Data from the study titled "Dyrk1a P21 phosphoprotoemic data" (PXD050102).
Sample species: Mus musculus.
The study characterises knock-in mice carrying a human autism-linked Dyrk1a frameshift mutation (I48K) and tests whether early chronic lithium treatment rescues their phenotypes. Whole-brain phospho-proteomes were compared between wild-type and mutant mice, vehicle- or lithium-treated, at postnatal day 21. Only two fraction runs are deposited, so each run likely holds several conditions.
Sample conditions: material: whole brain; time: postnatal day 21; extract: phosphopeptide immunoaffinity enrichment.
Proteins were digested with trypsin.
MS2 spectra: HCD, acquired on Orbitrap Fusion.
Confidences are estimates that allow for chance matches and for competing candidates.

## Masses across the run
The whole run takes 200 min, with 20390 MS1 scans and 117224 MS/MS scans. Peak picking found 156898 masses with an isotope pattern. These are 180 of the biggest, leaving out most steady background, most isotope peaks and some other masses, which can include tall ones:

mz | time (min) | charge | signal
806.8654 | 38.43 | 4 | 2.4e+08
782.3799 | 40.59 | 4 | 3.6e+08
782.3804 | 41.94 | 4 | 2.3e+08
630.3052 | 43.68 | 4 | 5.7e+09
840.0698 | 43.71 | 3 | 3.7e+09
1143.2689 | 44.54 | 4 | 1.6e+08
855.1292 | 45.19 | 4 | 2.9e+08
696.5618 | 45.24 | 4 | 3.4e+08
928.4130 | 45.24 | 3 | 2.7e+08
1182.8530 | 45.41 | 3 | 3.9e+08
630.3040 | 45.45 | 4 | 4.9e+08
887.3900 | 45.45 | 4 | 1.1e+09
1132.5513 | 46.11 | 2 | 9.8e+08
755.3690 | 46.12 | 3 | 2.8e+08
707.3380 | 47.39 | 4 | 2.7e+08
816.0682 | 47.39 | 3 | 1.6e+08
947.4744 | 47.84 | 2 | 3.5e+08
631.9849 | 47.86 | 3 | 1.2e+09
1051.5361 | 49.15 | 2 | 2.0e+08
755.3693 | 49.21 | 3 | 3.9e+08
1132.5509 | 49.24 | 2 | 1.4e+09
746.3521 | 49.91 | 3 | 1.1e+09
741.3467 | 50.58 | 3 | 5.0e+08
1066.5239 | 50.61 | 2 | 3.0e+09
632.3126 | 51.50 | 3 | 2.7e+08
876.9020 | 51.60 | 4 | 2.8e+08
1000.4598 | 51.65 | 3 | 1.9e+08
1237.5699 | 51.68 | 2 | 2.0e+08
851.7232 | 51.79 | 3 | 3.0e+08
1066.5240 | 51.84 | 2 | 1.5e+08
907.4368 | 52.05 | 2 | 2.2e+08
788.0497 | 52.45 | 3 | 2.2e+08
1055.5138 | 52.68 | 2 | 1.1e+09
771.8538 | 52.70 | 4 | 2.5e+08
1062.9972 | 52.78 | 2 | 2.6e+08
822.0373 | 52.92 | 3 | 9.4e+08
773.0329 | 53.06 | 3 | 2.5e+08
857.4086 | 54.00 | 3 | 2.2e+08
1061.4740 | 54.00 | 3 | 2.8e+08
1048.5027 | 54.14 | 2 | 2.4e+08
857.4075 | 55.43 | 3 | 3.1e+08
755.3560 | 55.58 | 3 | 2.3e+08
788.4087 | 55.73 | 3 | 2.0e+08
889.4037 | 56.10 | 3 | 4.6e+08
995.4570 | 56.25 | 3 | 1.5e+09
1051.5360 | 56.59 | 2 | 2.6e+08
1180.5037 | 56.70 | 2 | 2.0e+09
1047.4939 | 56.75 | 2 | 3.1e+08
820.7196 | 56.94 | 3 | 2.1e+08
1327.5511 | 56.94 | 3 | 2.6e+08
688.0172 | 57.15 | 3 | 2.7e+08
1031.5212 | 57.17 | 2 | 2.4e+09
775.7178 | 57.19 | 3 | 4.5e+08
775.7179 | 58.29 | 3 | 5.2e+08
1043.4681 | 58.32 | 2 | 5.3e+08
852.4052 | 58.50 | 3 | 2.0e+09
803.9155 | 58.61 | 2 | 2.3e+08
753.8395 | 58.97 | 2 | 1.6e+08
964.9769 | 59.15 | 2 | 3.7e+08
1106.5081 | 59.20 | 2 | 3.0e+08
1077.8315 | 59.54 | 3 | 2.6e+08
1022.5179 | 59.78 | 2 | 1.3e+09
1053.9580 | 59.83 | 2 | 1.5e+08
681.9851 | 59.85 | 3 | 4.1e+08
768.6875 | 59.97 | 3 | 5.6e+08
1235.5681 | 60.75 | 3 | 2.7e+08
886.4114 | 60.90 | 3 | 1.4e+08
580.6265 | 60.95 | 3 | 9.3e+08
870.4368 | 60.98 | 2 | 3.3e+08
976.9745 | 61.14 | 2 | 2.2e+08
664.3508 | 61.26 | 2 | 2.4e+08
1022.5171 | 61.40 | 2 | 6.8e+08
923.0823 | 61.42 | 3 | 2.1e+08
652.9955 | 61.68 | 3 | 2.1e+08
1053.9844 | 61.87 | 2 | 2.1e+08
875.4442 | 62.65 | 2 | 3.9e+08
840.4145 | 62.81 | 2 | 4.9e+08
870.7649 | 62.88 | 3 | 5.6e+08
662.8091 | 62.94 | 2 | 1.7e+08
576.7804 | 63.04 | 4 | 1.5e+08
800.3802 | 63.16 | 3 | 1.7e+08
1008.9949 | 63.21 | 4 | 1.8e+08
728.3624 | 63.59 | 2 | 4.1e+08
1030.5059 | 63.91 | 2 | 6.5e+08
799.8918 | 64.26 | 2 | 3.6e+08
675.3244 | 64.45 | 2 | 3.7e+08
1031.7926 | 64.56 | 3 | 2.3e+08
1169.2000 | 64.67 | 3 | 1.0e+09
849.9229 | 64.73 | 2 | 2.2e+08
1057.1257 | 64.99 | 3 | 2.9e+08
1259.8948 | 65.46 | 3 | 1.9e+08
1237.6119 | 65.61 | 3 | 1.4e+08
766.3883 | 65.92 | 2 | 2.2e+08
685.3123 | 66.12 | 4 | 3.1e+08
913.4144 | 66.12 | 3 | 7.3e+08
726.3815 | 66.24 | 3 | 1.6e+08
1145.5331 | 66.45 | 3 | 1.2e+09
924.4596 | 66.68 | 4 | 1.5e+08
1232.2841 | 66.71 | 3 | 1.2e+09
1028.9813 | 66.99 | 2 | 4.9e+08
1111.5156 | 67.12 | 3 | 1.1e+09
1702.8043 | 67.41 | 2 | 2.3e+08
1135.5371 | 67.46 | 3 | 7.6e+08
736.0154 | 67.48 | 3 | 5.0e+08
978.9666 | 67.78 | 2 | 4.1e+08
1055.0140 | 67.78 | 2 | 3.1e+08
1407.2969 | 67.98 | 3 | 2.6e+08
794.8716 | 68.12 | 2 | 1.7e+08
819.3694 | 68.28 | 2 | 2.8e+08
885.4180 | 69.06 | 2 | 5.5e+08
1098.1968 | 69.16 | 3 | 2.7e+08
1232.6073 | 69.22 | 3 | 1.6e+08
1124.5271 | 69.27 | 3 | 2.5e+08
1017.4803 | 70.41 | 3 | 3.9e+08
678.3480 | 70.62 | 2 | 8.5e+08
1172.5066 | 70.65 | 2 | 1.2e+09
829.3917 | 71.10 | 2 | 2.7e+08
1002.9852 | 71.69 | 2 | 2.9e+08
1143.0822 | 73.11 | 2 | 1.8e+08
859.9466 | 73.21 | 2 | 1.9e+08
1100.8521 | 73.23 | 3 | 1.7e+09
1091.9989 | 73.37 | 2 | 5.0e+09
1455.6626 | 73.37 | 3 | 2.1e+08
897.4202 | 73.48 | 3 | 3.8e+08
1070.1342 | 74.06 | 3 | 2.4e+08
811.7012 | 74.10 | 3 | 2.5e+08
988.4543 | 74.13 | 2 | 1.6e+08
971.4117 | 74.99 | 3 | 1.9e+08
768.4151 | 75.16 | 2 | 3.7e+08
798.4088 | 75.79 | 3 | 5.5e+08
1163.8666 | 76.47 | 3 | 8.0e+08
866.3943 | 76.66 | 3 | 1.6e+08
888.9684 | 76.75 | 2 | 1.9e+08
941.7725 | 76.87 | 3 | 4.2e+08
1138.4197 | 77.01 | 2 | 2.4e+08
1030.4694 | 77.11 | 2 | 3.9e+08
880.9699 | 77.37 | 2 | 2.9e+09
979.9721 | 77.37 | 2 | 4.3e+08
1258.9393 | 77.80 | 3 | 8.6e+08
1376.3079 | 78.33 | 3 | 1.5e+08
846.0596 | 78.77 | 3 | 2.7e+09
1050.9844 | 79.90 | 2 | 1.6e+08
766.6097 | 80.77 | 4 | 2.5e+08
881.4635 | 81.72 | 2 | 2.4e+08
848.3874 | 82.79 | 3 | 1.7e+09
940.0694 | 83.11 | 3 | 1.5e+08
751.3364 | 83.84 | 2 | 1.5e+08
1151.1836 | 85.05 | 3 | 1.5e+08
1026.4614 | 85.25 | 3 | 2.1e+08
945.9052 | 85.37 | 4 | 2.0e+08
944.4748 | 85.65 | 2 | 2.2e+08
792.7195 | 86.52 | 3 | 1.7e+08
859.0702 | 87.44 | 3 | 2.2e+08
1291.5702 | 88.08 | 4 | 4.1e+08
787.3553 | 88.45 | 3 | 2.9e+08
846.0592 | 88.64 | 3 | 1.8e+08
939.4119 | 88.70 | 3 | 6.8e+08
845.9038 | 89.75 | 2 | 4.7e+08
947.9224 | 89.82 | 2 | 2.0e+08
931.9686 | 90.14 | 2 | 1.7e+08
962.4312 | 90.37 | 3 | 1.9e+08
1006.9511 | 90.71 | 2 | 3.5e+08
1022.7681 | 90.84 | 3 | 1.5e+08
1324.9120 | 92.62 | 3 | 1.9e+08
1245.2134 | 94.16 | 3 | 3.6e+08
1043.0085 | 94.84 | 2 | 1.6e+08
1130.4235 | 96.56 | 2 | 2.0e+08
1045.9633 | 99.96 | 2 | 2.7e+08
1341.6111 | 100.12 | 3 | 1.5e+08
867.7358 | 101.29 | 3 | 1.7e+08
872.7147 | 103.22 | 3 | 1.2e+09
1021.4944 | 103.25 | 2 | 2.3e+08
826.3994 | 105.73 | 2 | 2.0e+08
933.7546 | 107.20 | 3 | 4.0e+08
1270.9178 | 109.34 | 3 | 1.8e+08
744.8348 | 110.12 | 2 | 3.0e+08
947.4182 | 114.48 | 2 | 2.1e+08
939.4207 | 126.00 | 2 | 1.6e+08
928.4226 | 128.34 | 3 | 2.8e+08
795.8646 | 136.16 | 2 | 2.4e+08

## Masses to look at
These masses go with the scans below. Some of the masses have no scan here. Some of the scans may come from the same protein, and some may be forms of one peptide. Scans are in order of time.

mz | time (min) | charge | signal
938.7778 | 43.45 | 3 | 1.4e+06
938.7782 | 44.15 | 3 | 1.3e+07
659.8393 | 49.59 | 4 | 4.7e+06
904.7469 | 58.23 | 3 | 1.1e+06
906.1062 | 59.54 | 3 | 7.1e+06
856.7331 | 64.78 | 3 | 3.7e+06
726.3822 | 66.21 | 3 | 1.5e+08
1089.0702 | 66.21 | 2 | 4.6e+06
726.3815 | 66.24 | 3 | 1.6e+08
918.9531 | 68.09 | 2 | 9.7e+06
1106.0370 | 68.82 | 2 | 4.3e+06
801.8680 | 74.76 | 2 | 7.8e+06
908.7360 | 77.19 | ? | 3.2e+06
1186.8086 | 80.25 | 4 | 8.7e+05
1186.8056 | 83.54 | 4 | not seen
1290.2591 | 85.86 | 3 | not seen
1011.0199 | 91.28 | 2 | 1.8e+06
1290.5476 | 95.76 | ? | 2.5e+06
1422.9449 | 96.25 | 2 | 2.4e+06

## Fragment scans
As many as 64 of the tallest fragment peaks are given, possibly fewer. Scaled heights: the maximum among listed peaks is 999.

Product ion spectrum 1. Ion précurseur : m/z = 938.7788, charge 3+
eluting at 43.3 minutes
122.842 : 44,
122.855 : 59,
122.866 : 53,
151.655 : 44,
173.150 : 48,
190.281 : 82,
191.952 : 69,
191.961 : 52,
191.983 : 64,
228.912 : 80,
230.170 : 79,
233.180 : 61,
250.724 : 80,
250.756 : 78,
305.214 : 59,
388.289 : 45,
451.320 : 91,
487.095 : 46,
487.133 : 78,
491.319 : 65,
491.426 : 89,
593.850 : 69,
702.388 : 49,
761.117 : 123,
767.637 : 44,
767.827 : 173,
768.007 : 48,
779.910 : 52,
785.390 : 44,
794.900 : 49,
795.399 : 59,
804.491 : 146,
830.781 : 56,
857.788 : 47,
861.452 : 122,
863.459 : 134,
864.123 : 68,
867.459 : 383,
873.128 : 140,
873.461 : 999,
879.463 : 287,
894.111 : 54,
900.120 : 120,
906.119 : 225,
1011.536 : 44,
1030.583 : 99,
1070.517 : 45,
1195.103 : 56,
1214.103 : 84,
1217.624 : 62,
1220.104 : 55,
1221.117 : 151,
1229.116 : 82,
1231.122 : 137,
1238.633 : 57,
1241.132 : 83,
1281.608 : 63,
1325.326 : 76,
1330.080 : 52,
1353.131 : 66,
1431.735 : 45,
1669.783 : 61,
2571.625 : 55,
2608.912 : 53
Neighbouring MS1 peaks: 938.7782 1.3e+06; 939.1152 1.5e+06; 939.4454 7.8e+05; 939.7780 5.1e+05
Candidates, best first:
- [Acetyl]-SVNS[Phospho]EK[TMTpro]SSS[Phospho]SERPEPQQK[TMTpro]: outside chance, 20%
- [Acetyl]-S[Phospho]VNSEK[TMTpro]SSS[Phospho]SERPEPQQK[TMTpro]: outside chance, 20%
- [Acetyl]-SVNS[Phospho]EK[TMTpro]SSSS[Phospho]ERPEPQQK[TMTpro]: outside chance, 10%
- [Acetyl]-SVNSEK[TMTpro]S[Phospho]SS[Phospho]SERPEPQQK[TMTpro]: outside chance, 10%
From: SRSF protein kinase 2 (Srpk2, O54781), if the peptide is right
Peaks accounted for (top candidate): 451.320 (y(1)); 804.491 (y(4)); 1030.583 (y(6)); 593.850 (y(7) 2+); 785.390 (y(10) 2+); 779.910 (y(11)-H3PO4 2+); 906.119 (prec-H3PO4 3+); 305.214 (cleaved tag)

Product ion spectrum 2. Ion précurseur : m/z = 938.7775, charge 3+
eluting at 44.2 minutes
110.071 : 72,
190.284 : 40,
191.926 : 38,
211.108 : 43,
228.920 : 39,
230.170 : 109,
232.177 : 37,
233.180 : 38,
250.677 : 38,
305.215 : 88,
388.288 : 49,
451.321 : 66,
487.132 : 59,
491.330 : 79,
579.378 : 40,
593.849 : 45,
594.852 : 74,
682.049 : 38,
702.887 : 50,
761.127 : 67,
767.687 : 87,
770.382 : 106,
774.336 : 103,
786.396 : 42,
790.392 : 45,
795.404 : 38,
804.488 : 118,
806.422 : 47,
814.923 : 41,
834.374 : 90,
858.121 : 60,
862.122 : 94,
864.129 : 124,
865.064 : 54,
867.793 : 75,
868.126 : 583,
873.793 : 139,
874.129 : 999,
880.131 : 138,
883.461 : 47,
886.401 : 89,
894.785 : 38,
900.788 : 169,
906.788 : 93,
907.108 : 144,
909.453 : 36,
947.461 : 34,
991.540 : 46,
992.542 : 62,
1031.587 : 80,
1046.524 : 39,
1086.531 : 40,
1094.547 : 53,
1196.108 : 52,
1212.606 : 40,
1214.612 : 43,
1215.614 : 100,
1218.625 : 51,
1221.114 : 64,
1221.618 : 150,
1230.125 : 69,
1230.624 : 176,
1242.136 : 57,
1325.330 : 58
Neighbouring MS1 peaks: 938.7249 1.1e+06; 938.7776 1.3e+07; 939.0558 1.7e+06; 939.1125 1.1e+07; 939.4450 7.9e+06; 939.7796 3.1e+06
Candidates, best first:
- [Acetyl]-SVNSEK[TMTpro]S[Phospho]S[Phospho]SSERPEPQQK[TMTpro]: outside chance, 15%
- [Acetyl]-SVNSEK[TMTpro]SS[Phospho]S[Phospho]SERPEPQQK[TMTpro]: outside chance, 10%
- [Acetyl]-SVNSEK[TMTpro]S[Phospho]SS[Phospho]SERPEPQQK[TMTpro]: outside chance, 10%
- [Acetyl]-SVNSEK[TMTpro]S[Phospho]SSS[Phospho]ERPEPQQK[TMTpro]: outside chance, 10%
From: SRSF protein kinase 2 (Srpk2, O54781), if the peptide is right
Peaks accounted for (top candidate): 451.321 (y(1)); 579.378 (y(2)); 804.488 (y(4)); 593.849 (y(7) 2+); 991.540 (b(6)); 211.108 (b(2)-H2O); 305.215 (cleaved tag)

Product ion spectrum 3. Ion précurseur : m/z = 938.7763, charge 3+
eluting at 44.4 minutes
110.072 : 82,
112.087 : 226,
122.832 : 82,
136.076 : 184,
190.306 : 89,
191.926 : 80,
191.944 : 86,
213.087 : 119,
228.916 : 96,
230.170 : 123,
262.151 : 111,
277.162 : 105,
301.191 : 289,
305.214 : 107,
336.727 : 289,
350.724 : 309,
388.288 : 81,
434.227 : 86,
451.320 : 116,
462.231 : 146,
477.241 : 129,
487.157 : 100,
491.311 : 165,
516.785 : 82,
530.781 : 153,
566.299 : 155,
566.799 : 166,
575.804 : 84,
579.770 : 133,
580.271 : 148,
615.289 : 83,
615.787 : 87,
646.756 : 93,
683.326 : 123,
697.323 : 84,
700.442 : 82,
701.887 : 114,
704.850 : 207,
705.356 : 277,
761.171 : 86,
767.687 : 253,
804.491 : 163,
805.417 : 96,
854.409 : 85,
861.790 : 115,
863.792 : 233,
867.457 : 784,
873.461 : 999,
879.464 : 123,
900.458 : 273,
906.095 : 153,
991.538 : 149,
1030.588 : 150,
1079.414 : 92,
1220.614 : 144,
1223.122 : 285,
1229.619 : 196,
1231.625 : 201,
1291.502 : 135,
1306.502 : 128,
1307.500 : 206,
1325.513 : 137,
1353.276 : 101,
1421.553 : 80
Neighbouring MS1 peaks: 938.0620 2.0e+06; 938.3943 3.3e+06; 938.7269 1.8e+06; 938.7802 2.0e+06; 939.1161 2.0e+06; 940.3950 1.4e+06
Candidates, best first:
- [Acetyl]-SVNSEK[TMTpro]S[Phospho]S[Phospho]SSERPEPQQK[TMTpro]: outside chance, 25%
- [Acetyl]-SVNSEK[TMTpro]S[Phospho]SS[Phospho]SERPEPQQK[TMTpro]: outside chance, 20%
- [Acetyl]-SVNSEK[TMTpro]SS[Phospho]S[Phospho]SERPEPQQK[TMTpro]: outside chance, 10%
- [Acetyl]-S[Phospho]VNS[Phospho]EK[TMTpro]SSSSERPEPQQK[TMTpro]: outside chance, 5%
From: SRSF protein kinase 2 (Srpk2, O54781), if the peptide is right
Peaks accounted for (top candidate): 451.320 (y(1)); 804.491 (y(4)); 1030.588 (y(6)); 701.887 (y(9) 2+); 991.538 (b(6)); 579.770 (b(7) 2+); 1325.513 (b(8)); 530.781 (b(7)-H3PO4 2+); 112.087 (imm R-NH3); 305.214 (cleaved tag); 580.271 (b(7) 2+ iso1)

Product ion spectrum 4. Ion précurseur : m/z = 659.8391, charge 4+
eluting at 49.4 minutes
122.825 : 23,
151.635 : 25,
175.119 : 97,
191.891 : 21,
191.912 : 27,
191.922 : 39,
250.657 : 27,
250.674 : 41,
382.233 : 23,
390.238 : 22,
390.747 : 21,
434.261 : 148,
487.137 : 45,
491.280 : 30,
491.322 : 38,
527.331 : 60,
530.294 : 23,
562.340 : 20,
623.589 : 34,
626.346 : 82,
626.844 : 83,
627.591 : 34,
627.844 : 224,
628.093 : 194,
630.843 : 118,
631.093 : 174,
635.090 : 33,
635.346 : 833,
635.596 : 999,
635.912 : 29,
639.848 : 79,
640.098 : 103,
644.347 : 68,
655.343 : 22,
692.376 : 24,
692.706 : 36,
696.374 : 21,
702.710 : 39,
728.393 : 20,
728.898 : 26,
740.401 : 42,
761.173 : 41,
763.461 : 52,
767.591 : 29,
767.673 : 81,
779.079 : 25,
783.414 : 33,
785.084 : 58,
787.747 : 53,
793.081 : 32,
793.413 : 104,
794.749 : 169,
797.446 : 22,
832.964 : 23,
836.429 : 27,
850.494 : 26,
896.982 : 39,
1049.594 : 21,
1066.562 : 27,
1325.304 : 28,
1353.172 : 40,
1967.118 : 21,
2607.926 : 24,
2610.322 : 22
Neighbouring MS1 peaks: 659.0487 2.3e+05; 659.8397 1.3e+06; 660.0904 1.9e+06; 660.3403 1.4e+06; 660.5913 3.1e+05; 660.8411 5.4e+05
Candidates, best first:
- [TMTpro]-ES[Phospho]SREALVEPASESPRPALAR: uncertain, 45%
- [TMTpro]-ESS[Phospho]REALVEPASESPRPALAR: uncertain, 45%
From: Na(+)/H(+) exchange regulatory cofactor NHE-RF1 (Nherf1, P70441)
Peaks accounted for (top candidate): 175.119 (y(1)); 527.331 (y(5)); 390.747 (y(7) 2+); 626.346 (y(12) 2+); 740.401 (y(14) 2+); 896.982 (y(17) 2+); 434.261 (b(1)); 763.461 (y(7)-NH3); 382.233 (y(7)-NH3 2+); 850.494 (y(8)-NH3); 1066.562 (y(10)-NH3); 530.294 (b(7)-H3PO4 2+); 644.347 (b(9)-H3PO4 2+); 728.393 (b(11)-H3PO4 2+); 836.429 (b(13)-H3PO4 2+); 635.346 (prec-H3PO4 4+); 655.343 (prec-H2O 4+); 626.844 (y(12) 2+ iso1); 635.596 (prec-H3PO4 4+ iso1); 728.898 (b(11)-H3PO4 2+ iso1)

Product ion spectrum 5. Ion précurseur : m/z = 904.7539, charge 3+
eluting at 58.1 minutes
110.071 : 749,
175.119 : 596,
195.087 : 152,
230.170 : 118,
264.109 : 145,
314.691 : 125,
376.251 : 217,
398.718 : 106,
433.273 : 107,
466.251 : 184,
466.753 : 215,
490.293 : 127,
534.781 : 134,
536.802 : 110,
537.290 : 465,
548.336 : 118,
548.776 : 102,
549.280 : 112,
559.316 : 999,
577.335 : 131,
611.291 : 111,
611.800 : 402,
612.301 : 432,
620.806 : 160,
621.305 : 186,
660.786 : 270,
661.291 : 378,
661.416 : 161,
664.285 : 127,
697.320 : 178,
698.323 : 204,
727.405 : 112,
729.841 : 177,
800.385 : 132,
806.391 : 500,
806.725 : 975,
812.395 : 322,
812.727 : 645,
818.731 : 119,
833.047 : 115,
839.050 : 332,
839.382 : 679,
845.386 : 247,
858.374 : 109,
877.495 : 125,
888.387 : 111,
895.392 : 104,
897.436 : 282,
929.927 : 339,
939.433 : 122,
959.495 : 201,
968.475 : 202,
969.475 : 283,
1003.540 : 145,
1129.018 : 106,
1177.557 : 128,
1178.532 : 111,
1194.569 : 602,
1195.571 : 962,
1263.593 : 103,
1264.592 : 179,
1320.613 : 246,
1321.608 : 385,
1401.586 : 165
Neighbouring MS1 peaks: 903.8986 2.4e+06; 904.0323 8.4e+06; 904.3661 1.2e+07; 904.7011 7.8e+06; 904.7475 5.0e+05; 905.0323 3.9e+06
Candidates, best first:
- [TMTpro]-GSVISEGS[Phospho]PLTEQEESSPSHDR: favoured, 70%
- [TMTpro]-GSVIS[Phospho]EGSPLTEQEESSPSHDR: outside chance, 10%
From: SRSF protein kinase 2 (Srpk2, O54781), if the peptide is right
Peaks accounted for (top candidate): 175.119 (y(1)); 611.291 (y(5)); 698.323 (y(6)); 1401.586 (y(12)); 548.336 (b(3)); 661.416 (b(4)); 877.495 (b(6)); 1003.540 (b(8)-H3PO4); 110.071 (imm H)

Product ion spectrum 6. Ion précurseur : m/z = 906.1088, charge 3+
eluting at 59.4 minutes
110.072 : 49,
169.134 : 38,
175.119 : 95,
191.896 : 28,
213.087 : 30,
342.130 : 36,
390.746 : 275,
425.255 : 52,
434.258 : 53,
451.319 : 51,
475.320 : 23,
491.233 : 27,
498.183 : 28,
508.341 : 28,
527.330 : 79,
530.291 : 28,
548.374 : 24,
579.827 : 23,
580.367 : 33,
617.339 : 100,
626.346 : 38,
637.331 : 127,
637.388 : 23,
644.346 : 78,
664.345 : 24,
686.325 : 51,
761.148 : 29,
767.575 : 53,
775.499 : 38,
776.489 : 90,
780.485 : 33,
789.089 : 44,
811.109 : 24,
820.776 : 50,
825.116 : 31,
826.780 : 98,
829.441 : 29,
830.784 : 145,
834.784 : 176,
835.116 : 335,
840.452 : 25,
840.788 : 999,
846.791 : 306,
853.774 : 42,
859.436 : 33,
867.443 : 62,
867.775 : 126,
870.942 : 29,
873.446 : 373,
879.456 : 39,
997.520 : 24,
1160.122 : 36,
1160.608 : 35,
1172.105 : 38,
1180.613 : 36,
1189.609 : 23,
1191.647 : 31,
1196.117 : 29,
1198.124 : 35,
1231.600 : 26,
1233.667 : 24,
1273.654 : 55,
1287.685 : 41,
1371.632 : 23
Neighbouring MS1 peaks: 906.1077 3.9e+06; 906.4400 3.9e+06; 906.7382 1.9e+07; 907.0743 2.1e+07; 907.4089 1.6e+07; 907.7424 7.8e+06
Candidates, best first:
- [TMTpro]-ES[Phospho]SREALVEPASES[Phospho]PRPALAR: uncertain, 45%
- [TMTpro]-ESS[Phospho]REALVEPASES[Phospho]PRPALAR: uncertain, 40%
From: Na(+)/H(+) exchange regulatory cofactor NHE-RF1 (Nherf1, P70441)
Peaks accounted for (top candidate): 175.119 (y(1)); 527.330 (y(5)); 780.485 (y(7)); 390.746 (y(7) 2+); 434.258 (b(1)); 425.255 (y(8)-H3PO4 2+); 1233.667 (y(12)-H3PO4); 617.339 (y(12)-H3PO4 2+); 530.291 (b(7)-H3PO4 2+); 579.827 (b(8)-H3PO4 2+); 1287.685 (b(9)-H3PO4); 644.346 (b(9)-H3PO4 2+); 873.446 (prec-H3PO4 3+)

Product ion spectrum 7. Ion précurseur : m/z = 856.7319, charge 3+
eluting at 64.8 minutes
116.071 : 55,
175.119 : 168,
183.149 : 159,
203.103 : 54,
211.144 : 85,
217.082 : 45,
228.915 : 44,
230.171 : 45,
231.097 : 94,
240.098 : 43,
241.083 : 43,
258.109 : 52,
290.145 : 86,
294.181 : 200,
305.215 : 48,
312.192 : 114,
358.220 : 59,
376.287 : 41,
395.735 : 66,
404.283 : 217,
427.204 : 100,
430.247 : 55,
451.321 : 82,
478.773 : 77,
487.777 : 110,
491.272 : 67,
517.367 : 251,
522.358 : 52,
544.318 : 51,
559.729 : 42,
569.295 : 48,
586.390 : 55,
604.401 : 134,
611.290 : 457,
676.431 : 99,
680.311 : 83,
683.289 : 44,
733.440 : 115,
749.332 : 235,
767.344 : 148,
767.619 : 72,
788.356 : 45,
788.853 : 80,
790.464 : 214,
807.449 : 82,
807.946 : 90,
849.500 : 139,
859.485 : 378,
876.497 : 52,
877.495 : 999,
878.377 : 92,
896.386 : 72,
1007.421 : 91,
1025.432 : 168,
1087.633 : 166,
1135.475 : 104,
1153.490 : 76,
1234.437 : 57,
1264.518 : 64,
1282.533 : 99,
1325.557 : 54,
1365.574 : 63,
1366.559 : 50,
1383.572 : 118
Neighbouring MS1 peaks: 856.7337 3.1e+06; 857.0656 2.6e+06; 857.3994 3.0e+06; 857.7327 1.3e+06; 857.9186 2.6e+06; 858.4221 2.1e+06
Candidates, best first:
- [TMTpro]-VISEGSPLTEQEESS[Phospho]PSHDR: secure, 98%
From: SRSF protein kinase 2 (Srpk2, O54781)
Peaks accounted for: 175.119 (y(1)); 290.145 (y(2)); 427.204 (y(3)); 611.290 (y(5)); 404.283 (b(1)); 517.367 (b(2)); 604.401 (b(3)); 733.440 (b(4)); 790.464 (b(5)); 877.495 (b(6)); 1087.633 (b(8)); 680.311 (y(6)-H3PO4); 767.344 (y(7)-H3PO4); 896.386 (y(8)-H3PO4); 1025.432 (y(9)-H3PO4); 1153.490 (y(10)-H3PO4); 1234.437 (y(10)-NH3); 1282.533 (y(11)-H3PO4); 1383.572 (y(12)-H3PO4); 586.390 (b(3)-H2O); 859.485 (b(6)-H2O); 376.287 (a(1)); 849.500 (a(6)); 183.149 (int(PL-CO)); 203.103 (int(TE-CO)); 211.144 (int(PL)); 217.082 (int(SE)); 231.097 (int(TE)); 240.098 (int(EQ-H2O)); 258.109 (int(EQ)); 294.181 (int(PLT-H2O)); 312.192 (int(PLT)); 569.295 (int(PLTEQ)); 305.215 (cleaved tag)

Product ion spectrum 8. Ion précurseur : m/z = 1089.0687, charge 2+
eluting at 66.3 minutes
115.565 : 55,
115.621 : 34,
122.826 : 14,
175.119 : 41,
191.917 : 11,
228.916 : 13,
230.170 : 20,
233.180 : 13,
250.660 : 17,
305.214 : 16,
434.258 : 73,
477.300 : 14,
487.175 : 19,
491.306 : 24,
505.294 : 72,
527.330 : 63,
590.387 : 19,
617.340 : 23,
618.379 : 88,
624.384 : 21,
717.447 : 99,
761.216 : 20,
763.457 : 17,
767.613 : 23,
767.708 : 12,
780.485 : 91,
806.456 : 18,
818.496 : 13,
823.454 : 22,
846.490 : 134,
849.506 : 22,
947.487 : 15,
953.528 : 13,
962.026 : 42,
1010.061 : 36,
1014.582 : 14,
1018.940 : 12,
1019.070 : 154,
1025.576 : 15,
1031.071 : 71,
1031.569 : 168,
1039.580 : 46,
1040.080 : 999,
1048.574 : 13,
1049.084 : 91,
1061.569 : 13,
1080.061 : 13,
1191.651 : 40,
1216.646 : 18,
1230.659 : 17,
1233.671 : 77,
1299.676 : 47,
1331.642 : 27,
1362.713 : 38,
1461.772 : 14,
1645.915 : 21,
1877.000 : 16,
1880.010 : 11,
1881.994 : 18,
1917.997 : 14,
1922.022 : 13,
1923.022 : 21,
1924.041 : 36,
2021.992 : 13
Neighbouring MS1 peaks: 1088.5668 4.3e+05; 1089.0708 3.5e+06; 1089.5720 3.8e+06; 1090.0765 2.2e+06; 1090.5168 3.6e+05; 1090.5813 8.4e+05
Candidates, best first:
- [TMTpro]-EALVEPASES[Phospho]PRPALAR: secure, 99%
From: Na(+)/H(+) exchange regulatory cofactor NHE-RF1 (Nherf1, P70441)
Peaks accounted for: 175.119 (y(1)); 527.330 (y(5)); 780.485 (y(7)); 947.487 (y(8)); 1331.642 (y(12)); 434.258 (b(1)); 505.294 (b(2)); 618.379 (b(3)); 717.447 (b(4)); 846.490 (b(5)); 1014.582 (b(7)); 1230.659 (b(9)); 763.457 (y(7)-NH3); 849.506 (y(8)-H3PO4); 1233.671 (y(12)-H3PO4); 617.340 (y(12)-H3PO4 2+); 1362.713 (y(13)-H3PO4); 1461.772 (y(14)-H3PO4); 1645.915 (y(16)-H3PO4); 823.454 (y(16)-H3PO4 2+); 1299.676 (b(10)-H3PO4); 477.300 (a(2)); 590.387 (a(3)); 818.496 (a(5)); 1040.080 (prec-H3PO4 2+); 1080.061 (prec-H2O 2+); 305.214 (cleaved tag)

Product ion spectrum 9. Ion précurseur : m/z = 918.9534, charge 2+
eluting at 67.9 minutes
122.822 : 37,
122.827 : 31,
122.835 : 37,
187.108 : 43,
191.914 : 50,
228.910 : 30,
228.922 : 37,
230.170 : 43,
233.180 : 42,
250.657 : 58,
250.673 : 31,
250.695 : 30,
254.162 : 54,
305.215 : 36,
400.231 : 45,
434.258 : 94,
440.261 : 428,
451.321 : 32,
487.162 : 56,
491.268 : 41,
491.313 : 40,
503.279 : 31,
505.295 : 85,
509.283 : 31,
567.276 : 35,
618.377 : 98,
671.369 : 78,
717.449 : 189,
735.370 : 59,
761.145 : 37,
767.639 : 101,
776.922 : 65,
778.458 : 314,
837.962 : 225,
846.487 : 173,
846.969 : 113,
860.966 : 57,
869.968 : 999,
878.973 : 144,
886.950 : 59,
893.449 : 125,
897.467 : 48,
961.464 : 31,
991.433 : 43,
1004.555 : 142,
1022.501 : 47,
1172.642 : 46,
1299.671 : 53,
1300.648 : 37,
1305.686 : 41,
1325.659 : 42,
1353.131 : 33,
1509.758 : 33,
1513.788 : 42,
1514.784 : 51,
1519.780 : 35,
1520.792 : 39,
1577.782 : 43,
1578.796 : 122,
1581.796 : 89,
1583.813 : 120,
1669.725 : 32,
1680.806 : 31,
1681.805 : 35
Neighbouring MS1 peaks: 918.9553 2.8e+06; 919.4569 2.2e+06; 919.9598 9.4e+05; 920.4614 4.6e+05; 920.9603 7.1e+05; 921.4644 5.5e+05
Against scan 8, this peptide measures about 340.23 Da lighter. The peaks in common include that scan's b(1), b(2), b(3), b(4) and b(5). Moved by the same mass: scan 8's y(7) to 440.261 (y(4) here), y(12) to 991.433 (y(9) here).
Candidates, best first:
- [TMTpro]-EALVEPASES[Phospho]PRPA: probable, 95%
From: Na(+)/H(+) exchange regulatory cofactor NHE-RF1 (Nherf1, P70441)
Peaks accounted for: 187.108 (y(2)); 440.261 (y(4)); 991.433 (y(9)); 434.258 (b(1)); 505.295 (b(2)); 618.377 (b(3)); 717.449 (b(4)); 846.487 (b(5)); 509.283 (y(5)-H3PO4); 893.449 (y(9)-H3PO4); 1022.501 (y(10)-H3PO4); 1305.686 (y(13)-H3PO4); 1299.671 (b(10)-H3PO4); 776.922 (b(12)-H3PO4 2+); 869.968 (prec-H3PO4 2+); 254.162 (int(PR)); 305.215 (cleaved tag)

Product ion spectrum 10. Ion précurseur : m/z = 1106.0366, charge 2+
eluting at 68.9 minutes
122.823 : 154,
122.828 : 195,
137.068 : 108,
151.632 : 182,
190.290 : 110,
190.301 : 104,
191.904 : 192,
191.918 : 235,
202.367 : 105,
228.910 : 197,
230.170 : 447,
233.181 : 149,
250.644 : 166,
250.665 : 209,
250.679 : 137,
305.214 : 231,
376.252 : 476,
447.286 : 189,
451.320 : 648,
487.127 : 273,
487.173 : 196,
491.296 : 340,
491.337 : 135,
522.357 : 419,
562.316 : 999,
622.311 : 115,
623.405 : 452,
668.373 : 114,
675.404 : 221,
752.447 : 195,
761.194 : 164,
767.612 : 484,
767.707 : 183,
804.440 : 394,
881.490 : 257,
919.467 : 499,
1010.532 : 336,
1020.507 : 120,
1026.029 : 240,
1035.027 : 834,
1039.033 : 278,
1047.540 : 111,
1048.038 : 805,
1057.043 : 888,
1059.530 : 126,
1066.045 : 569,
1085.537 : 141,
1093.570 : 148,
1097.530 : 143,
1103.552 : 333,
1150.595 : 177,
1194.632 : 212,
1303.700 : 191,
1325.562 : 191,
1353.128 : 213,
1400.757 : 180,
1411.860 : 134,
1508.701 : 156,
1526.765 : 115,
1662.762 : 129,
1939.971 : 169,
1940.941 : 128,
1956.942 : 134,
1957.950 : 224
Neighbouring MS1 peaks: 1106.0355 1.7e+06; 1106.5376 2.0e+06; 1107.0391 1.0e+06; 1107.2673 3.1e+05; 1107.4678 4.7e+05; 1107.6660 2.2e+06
Candidates, best first:
- [TMTpro]-AADLEDTT[Phospho]EEETAK[TMTpro]: secure, 98%
From: SRSF protein kinase 2 (Srpk2, O54781)
Peaks accounted for: 451.320 (y(1)); 522.357 (y(2)); 623.405 (y(3)); 752.447 (y(4)); 881.490 (y(5)); 1010.532 (y(6)); 376.252 (b(1)); 447.286 (b(2)); 562.316 (b(3)); 675.404 (b(4)); 804.440 (b(5)); 919.467 (b(6)); 1093.570 (y(7)-H3PO4); 1103.552 (b(8)-H3PO4); 1662.762 (b(13)-H3PO4); 1057.043 (prec-H3PO4 2+); 305.214 (cleaved tag)

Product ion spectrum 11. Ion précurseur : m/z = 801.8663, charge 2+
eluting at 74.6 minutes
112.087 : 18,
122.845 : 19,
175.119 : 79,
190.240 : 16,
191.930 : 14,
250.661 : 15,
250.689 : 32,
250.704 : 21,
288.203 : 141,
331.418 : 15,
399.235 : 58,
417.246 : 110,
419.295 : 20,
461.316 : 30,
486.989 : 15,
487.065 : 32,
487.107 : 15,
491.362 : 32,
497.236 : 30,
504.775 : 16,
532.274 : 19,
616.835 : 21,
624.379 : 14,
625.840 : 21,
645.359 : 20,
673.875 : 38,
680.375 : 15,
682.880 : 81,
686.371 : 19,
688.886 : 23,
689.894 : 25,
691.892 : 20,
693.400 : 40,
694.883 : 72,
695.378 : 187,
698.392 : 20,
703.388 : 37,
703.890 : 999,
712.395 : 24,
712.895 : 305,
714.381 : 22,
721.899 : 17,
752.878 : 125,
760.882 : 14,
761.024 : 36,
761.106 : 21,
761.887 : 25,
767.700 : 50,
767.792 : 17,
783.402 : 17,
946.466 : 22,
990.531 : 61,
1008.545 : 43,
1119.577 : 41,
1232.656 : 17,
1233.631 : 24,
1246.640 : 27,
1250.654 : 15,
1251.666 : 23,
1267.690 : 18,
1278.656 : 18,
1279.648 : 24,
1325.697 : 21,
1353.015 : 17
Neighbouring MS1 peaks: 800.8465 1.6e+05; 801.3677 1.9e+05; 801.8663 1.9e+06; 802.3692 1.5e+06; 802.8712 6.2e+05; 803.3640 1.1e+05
Candidates, best first:
- [TMTpro]-RYS[Phospho]S[Phospho]LDELR: secure, 99%
From: Gag protein (gag, Q7TQ39)
Peaks accounted for: 175.119 (y(1)); 288.203 (y(2)); 417.246 (y(3)); 532.274 (y(4)); 645.359 (y(5)); 461.316 (b(1)); 624.379 (b(2)); 399.235 (y(3)-H2O); 714.381 (y(6)-H3PO4); 693.400 (b(3)-H3PO4); 752.878 (prec-H3PO4 2+); 112.087 (imm R-NH3)

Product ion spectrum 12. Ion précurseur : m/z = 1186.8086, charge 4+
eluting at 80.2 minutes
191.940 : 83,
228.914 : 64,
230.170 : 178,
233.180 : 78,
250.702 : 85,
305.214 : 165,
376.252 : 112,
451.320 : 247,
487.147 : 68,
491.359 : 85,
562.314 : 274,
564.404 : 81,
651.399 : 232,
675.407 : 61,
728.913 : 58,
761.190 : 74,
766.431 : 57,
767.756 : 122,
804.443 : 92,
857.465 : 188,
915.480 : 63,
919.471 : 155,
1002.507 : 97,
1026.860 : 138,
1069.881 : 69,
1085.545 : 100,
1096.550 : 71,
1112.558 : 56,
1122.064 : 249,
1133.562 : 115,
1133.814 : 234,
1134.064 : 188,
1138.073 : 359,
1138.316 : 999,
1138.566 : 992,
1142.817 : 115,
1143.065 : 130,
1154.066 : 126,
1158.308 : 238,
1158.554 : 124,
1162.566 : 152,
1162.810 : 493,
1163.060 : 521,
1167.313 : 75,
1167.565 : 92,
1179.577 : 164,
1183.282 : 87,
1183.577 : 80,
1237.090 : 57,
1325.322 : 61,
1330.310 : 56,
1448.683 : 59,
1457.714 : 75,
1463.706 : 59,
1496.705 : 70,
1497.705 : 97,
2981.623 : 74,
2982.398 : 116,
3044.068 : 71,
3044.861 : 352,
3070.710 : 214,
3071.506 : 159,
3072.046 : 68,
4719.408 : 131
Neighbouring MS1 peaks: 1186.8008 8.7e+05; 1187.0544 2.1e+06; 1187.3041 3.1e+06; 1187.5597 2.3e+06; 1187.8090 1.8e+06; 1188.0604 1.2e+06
Candidates, best first:
- [TMTpro]-AADLEDT[Phospho]T[Phospho]EEETAK[TMTpro]DNGEVEDQEEK[TMTpro]EDAEK[TMTpro]: uncertain, 40%
- [TMTpro]-AADLEDT[Phospho]TEEET[Phospho]AK[TMTpro]DNGEVEDQEEK[TMTpro]EDAEK[TMTpro]: outside chance, 35%
- [TMTpro]-AADLEDTT[Phospho]EEET[Phospho]AK[TMTpro]DNGEVEDQEEK[TMTpro]EDAEK[TMTpro]: outside chance, 15%
From: SRSF protein kinase 2 (Srpk2, O54781)
Peaks accounted for (top candidate): 451.320 (y(1)); 651.399 (y(3)); 766.431 (y(4)); 728.913 (y(7) 2+); 857.465 (y(9) 2+); 1122.064 (y(14) 2+); 376.252 (b(1)); 562.314 (b(3)); 675.407 (b(4)); 804.443 (b(5)); 919.471 (b(6)); 1002.507 (b(7)-H3PO4); 305.214 (cleaved tag)

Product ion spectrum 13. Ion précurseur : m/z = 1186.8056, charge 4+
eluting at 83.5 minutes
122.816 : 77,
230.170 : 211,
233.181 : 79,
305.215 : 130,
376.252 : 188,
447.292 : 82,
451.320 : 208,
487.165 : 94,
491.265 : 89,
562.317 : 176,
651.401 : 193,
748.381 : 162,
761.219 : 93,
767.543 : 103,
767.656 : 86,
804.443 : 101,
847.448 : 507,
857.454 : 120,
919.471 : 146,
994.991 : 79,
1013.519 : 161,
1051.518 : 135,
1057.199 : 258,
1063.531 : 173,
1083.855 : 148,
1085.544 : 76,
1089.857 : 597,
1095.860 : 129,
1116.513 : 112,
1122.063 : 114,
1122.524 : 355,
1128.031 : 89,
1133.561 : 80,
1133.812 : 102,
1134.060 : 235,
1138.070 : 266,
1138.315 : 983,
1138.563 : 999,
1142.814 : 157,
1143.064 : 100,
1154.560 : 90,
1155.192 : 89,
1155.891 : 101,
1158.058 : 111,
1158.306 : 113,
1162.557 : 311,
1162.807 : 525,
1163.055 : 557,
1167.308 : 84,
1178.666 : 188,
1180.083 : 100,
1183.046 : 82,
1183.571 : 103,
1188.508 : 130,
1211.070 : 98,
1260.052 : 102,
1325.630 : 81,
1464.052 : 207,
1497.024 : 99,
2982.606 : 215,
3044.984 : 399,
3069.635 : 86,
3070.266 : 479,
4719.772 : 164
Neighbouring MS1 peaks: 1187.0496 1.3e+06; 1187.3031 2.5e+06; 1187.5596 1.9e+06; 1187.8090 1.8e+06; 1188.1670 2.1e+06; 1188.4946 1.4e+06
Candidates, best first:
- [TMTpro]-AADLEDT[Phospho]T[Phospho]EEETAK[TMTpro]DNGEVEDQEEK[TMTpro]EDAEK[TMTpro]: uncertain, 40%
- [TMTpro]-AADLEDT[Phospho]TEEET[Phospho]AK[TMTpro]DNGEVEDQEEK[TMTpro]EDAEK[TMTpro]: outside chance, 30%
- [TMTpro]-AADLEDTT[Phospho]EEET[Phospho]AK[TMTpro]DNGEVEDQEEK[TMTpro]EDAEK[TMTpro]: outside chance, 15%
From: SRSF protein kinase 2 (Srpk2, O54781)
Peaks accounted for (top candidate): 451.320 (y(1)); 651.401 (y(3)); 1122.063 (y(14) 2+); 748.381 (y(14) 3+); 376.252 (b(1)); 447.292 (b(2)); 562.317 (b(3)); 804.443 (b(5)); 919.471 (b(6)); 305.215 (cleaved tag)

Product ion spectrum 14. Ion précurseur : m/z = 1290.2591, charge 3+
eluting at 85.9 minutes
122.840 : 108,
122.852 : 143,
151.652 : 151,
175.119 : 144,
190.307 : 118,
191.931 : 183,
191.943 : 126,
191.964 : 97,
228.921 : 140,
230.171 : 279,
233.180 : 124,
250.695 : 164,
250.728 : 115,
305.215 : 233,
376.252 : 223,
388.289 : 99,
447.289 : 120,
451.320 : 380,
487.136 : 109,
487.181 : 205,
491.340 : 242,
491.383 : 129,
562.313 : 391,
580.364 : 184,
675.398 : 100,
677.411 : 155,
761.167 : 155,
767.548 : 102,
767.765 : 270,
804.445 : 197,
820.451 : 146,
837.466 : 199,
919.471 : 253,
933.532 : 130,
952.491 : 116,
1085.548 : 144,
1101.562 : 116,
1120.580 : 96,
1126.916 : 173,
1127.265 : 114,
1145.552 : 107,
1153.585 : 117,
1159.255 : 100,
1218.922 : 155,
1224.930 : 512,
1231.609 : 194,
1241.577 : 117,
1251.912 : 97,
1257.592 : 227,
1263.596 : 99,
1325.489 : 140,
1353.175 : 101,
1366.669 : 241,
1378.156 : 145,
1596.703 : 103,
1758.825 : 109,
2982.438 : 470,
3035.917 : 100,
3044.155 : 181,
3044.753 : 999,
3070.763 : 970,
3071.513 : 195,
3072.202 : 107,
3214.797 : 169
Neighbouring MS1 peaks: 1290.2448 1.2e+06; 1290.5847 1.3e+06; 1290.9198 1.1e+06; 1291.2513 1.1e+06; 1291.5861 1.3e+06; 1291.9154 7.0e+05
Against scan 10, the neutral mass is about 1657.70 Da heavier. Recurring here: that scan's b(1), b(2), b(3), b(4), b(5), b(6) and y(1).
Candidates, best first:
- [TMTpro]-AADLEDT[Phospho]T[Phospho]EEETAK[TMTpro]DN[Deamidated]GEVEDQEEK[TMTpro]: uncertain, 60%
- [TMTpro]-AADLEDT[Phospho]T[Phospho]EEETAK[TMTpro]DNGEVEDQEEK[TMTpro] selected as M+1: outside chance, 15%
- [TMTpro]-AADLEDT[Phospho]TEEET[Phospho]AK[TMTpro]DNGEVEDQEEK[TMTpro] selected as M+1: outside chance, 10%
- [TMTpro]-AADLEDTT[Phospho]EEET[Phospho]AK[TMTpro]DNGEVEDQEEK[TMTpro] selected as M+1: outside chance, 5%
From: SRSF protein kinase 2 (Srpk2, O54781)
Peaks accounted for (top candidate): 451.320 (y(1)); 580.364 (y(2)); 837.466 (y(4)); 952.491 (y(5)); 1366.669 (y(9)); 376.252 (b(1)); 447.289 (b(2)); 562.313 (b(3)); 675.398 (b(4)); 804.445 (b(5)); 919.471 (b(6)); 1257.592 (prec-H3PO4 3+); 305.215 (cleaved tag)

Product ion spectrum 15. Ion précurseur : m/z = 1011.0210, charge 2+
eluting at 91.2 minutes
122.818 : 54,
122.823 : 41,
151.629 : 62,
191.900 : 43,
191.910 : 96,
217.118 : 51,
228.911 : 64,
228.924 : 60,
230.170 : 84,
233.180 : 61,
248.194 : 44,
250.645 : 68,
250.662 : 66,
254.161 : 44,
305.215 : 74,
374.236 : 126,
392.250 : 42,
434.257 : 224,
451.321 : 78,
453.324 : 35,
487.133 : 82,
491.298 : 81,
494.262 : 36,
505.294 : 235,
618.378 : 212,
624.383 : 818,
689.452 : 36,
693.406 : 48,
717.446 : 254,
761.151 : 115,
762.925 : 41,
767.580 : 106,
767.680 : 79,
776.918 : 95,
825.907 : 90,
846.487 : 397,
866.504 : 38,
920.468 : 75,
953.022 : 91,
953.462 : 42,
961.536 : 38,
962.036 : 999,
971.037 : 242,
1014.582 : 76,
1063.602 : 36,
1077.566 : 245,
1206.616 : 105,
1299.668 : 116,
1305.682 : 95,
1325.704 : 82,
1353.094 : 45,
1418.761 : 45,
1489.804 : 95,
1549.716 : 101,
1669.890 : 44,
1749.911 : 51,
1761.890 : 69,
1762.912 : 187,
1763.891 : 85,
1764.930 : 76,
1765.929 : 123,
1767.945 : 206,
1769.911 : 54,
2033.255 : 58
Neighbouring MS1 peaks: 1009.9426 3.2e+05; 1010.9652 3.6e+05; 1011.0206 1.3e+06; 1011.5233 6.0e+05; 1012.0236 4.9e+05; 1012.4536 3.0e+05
Compared with scan 8, the neutral mass is about 156.10 Da lighter. The peaks in common include scan 8's b(1), b(2), b(3), b(4), b(5) and b(7). Shifted by that mass: scan 8's y(7) to 624.383 (y(6) here).
Candidates, best first:
- [TMTpro]-EALVEPASES[Phospho]PRPALA: secure, 98%
From: Na(+)/H(+) exchange regulatory cofactor NHE-RF1 (Nherf1, P70441)
Peaks accounted for: 624.383 (y(6)); 434.257 (b(1)); 505.294 (b(2)); 618.378 (b(3)); 717.446 (b(4)); 846.487 (b(5)); 1014.582 (b(7)); 825.907 (b(12) 2+); 693.406 (y(7)-H3PO4); 1077.566 (y(11)-H3PO4); 1206.616 (y(12)-H3PO4); 1305.682 (y(13)-H3PO4); 1418.761 (y(14)-H3PO4); 1489.804 (y(15)-H3PO4); 1299.668 (b(10)-H3PO4); 776.918 (b(12)-H3PO4 2+); 689.452 (a(4)); 962.036 (prec-H3PO4 2+); 254.161 (int(PR)); 305.215 (cleaved tag)

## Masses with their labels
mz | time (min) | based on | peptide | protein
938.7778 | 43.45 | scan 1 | [Acetyl]-SVNS[Phospho]EK[TMTpro]SSS[Phospho]SERPEPQQK[TMTpro] (only a guess) | Srpk2, if the peptide is right
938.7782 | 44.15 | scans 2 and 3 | [Acetyl]-SVNSEK[TMTpro]S[Phospho]S[Phospho]SSERPEPQQK[TMTpro] (only a guess) | Srpk2, if the peptide is right
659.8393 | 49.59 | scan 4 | [TMTpro]-ES[Phospho]SREALVEPASESPRPALAR (site uncertain) | Nherf1
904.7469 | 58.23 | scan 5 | [TMTpro]-GSVISEGS[Phospho]PLTEQEESSPSHDR (uncertain) | Srpk2, if the peptide is right
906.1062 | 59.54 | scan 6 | [TMTpro]-ES[Phospho]SREALVEPASES[Phospho]PRPALAR (site uncertain) | Nherf1
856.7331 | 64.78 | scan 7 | [TMTpro]-VISEGSPLTEQEESS[Phospho]PSHDR | Srpk2
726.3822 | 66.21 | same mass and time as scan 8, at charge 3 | [TMTpro]-EALVEPASES[Phospho]PRPALAR | Nherf1
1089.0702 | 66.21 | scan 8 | [TMTpro]-EALVEPASES[Phospho]PRPALAR | Nherf1
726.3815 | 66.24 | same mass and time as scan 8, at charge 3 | [TMTpro]-EALVEPASES[Phospho]PRPALAR | Nherf1
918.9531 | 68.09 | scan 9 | [TMTpro]-EALVEPASES[Phospho]PRPA | Nherf1
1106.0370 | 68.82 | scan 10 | [TMTpro]-AADLEDTT[Phospho]EEETAK[TMTpro] | Srpk2
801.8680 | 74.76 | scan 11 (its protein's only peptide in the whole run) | [TMTpro]-RYS[Phospho]S[Phospho]LDELR | gag (rests on one peptide)
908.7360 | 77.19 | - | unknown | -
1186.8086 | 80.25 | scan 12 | [TMTpro]-AADLEDT[Phospho]T[Phospho]EEETAK[TMTpro]DNGEVEDQEEK[TMTpro]EDAEK[TMTpro] (site uncertain) | Srpk2
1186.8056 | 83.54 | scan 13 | [TMTpro]-AADLEDT[Phospho]T[Phospho]EEETAK[TMTpro]DNGEVEDQEEK[TMTpro]EDAEK[TMTpro] (site uncertain) | Srpk2
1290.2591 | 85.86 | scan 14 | [TMTpro]-AADLEDT[Phospho]T[Phospho]EEETAK[TMTpro]DN[Deamidated]GEVEDQEEK[TMTpro] (modification uncertain) | Srpk2
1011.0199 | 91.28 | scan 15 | [TMTpro]-EALVEPASES[Phospho]PRPALA | Nherf1
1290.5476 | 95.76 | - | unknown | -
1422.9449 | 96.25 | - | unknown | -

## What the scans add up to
- Scans 4, 6, 8, 9 and 15: 4 peptides of Na(+)/H(+) exchange regulatory cofactor NHE-RF1 (Nherf1, P70441). These scans cover residues 262-282 of its 355 residues.
- Scans 7, 10, 12, 13 and 14: 4 peptides of SRSF protein kinase 2 (Srpk2, O54781). These scans cover residues 325-354 and 463-482 of its 681 residues. Scans 1, 2, 3 and 5 may belong here too.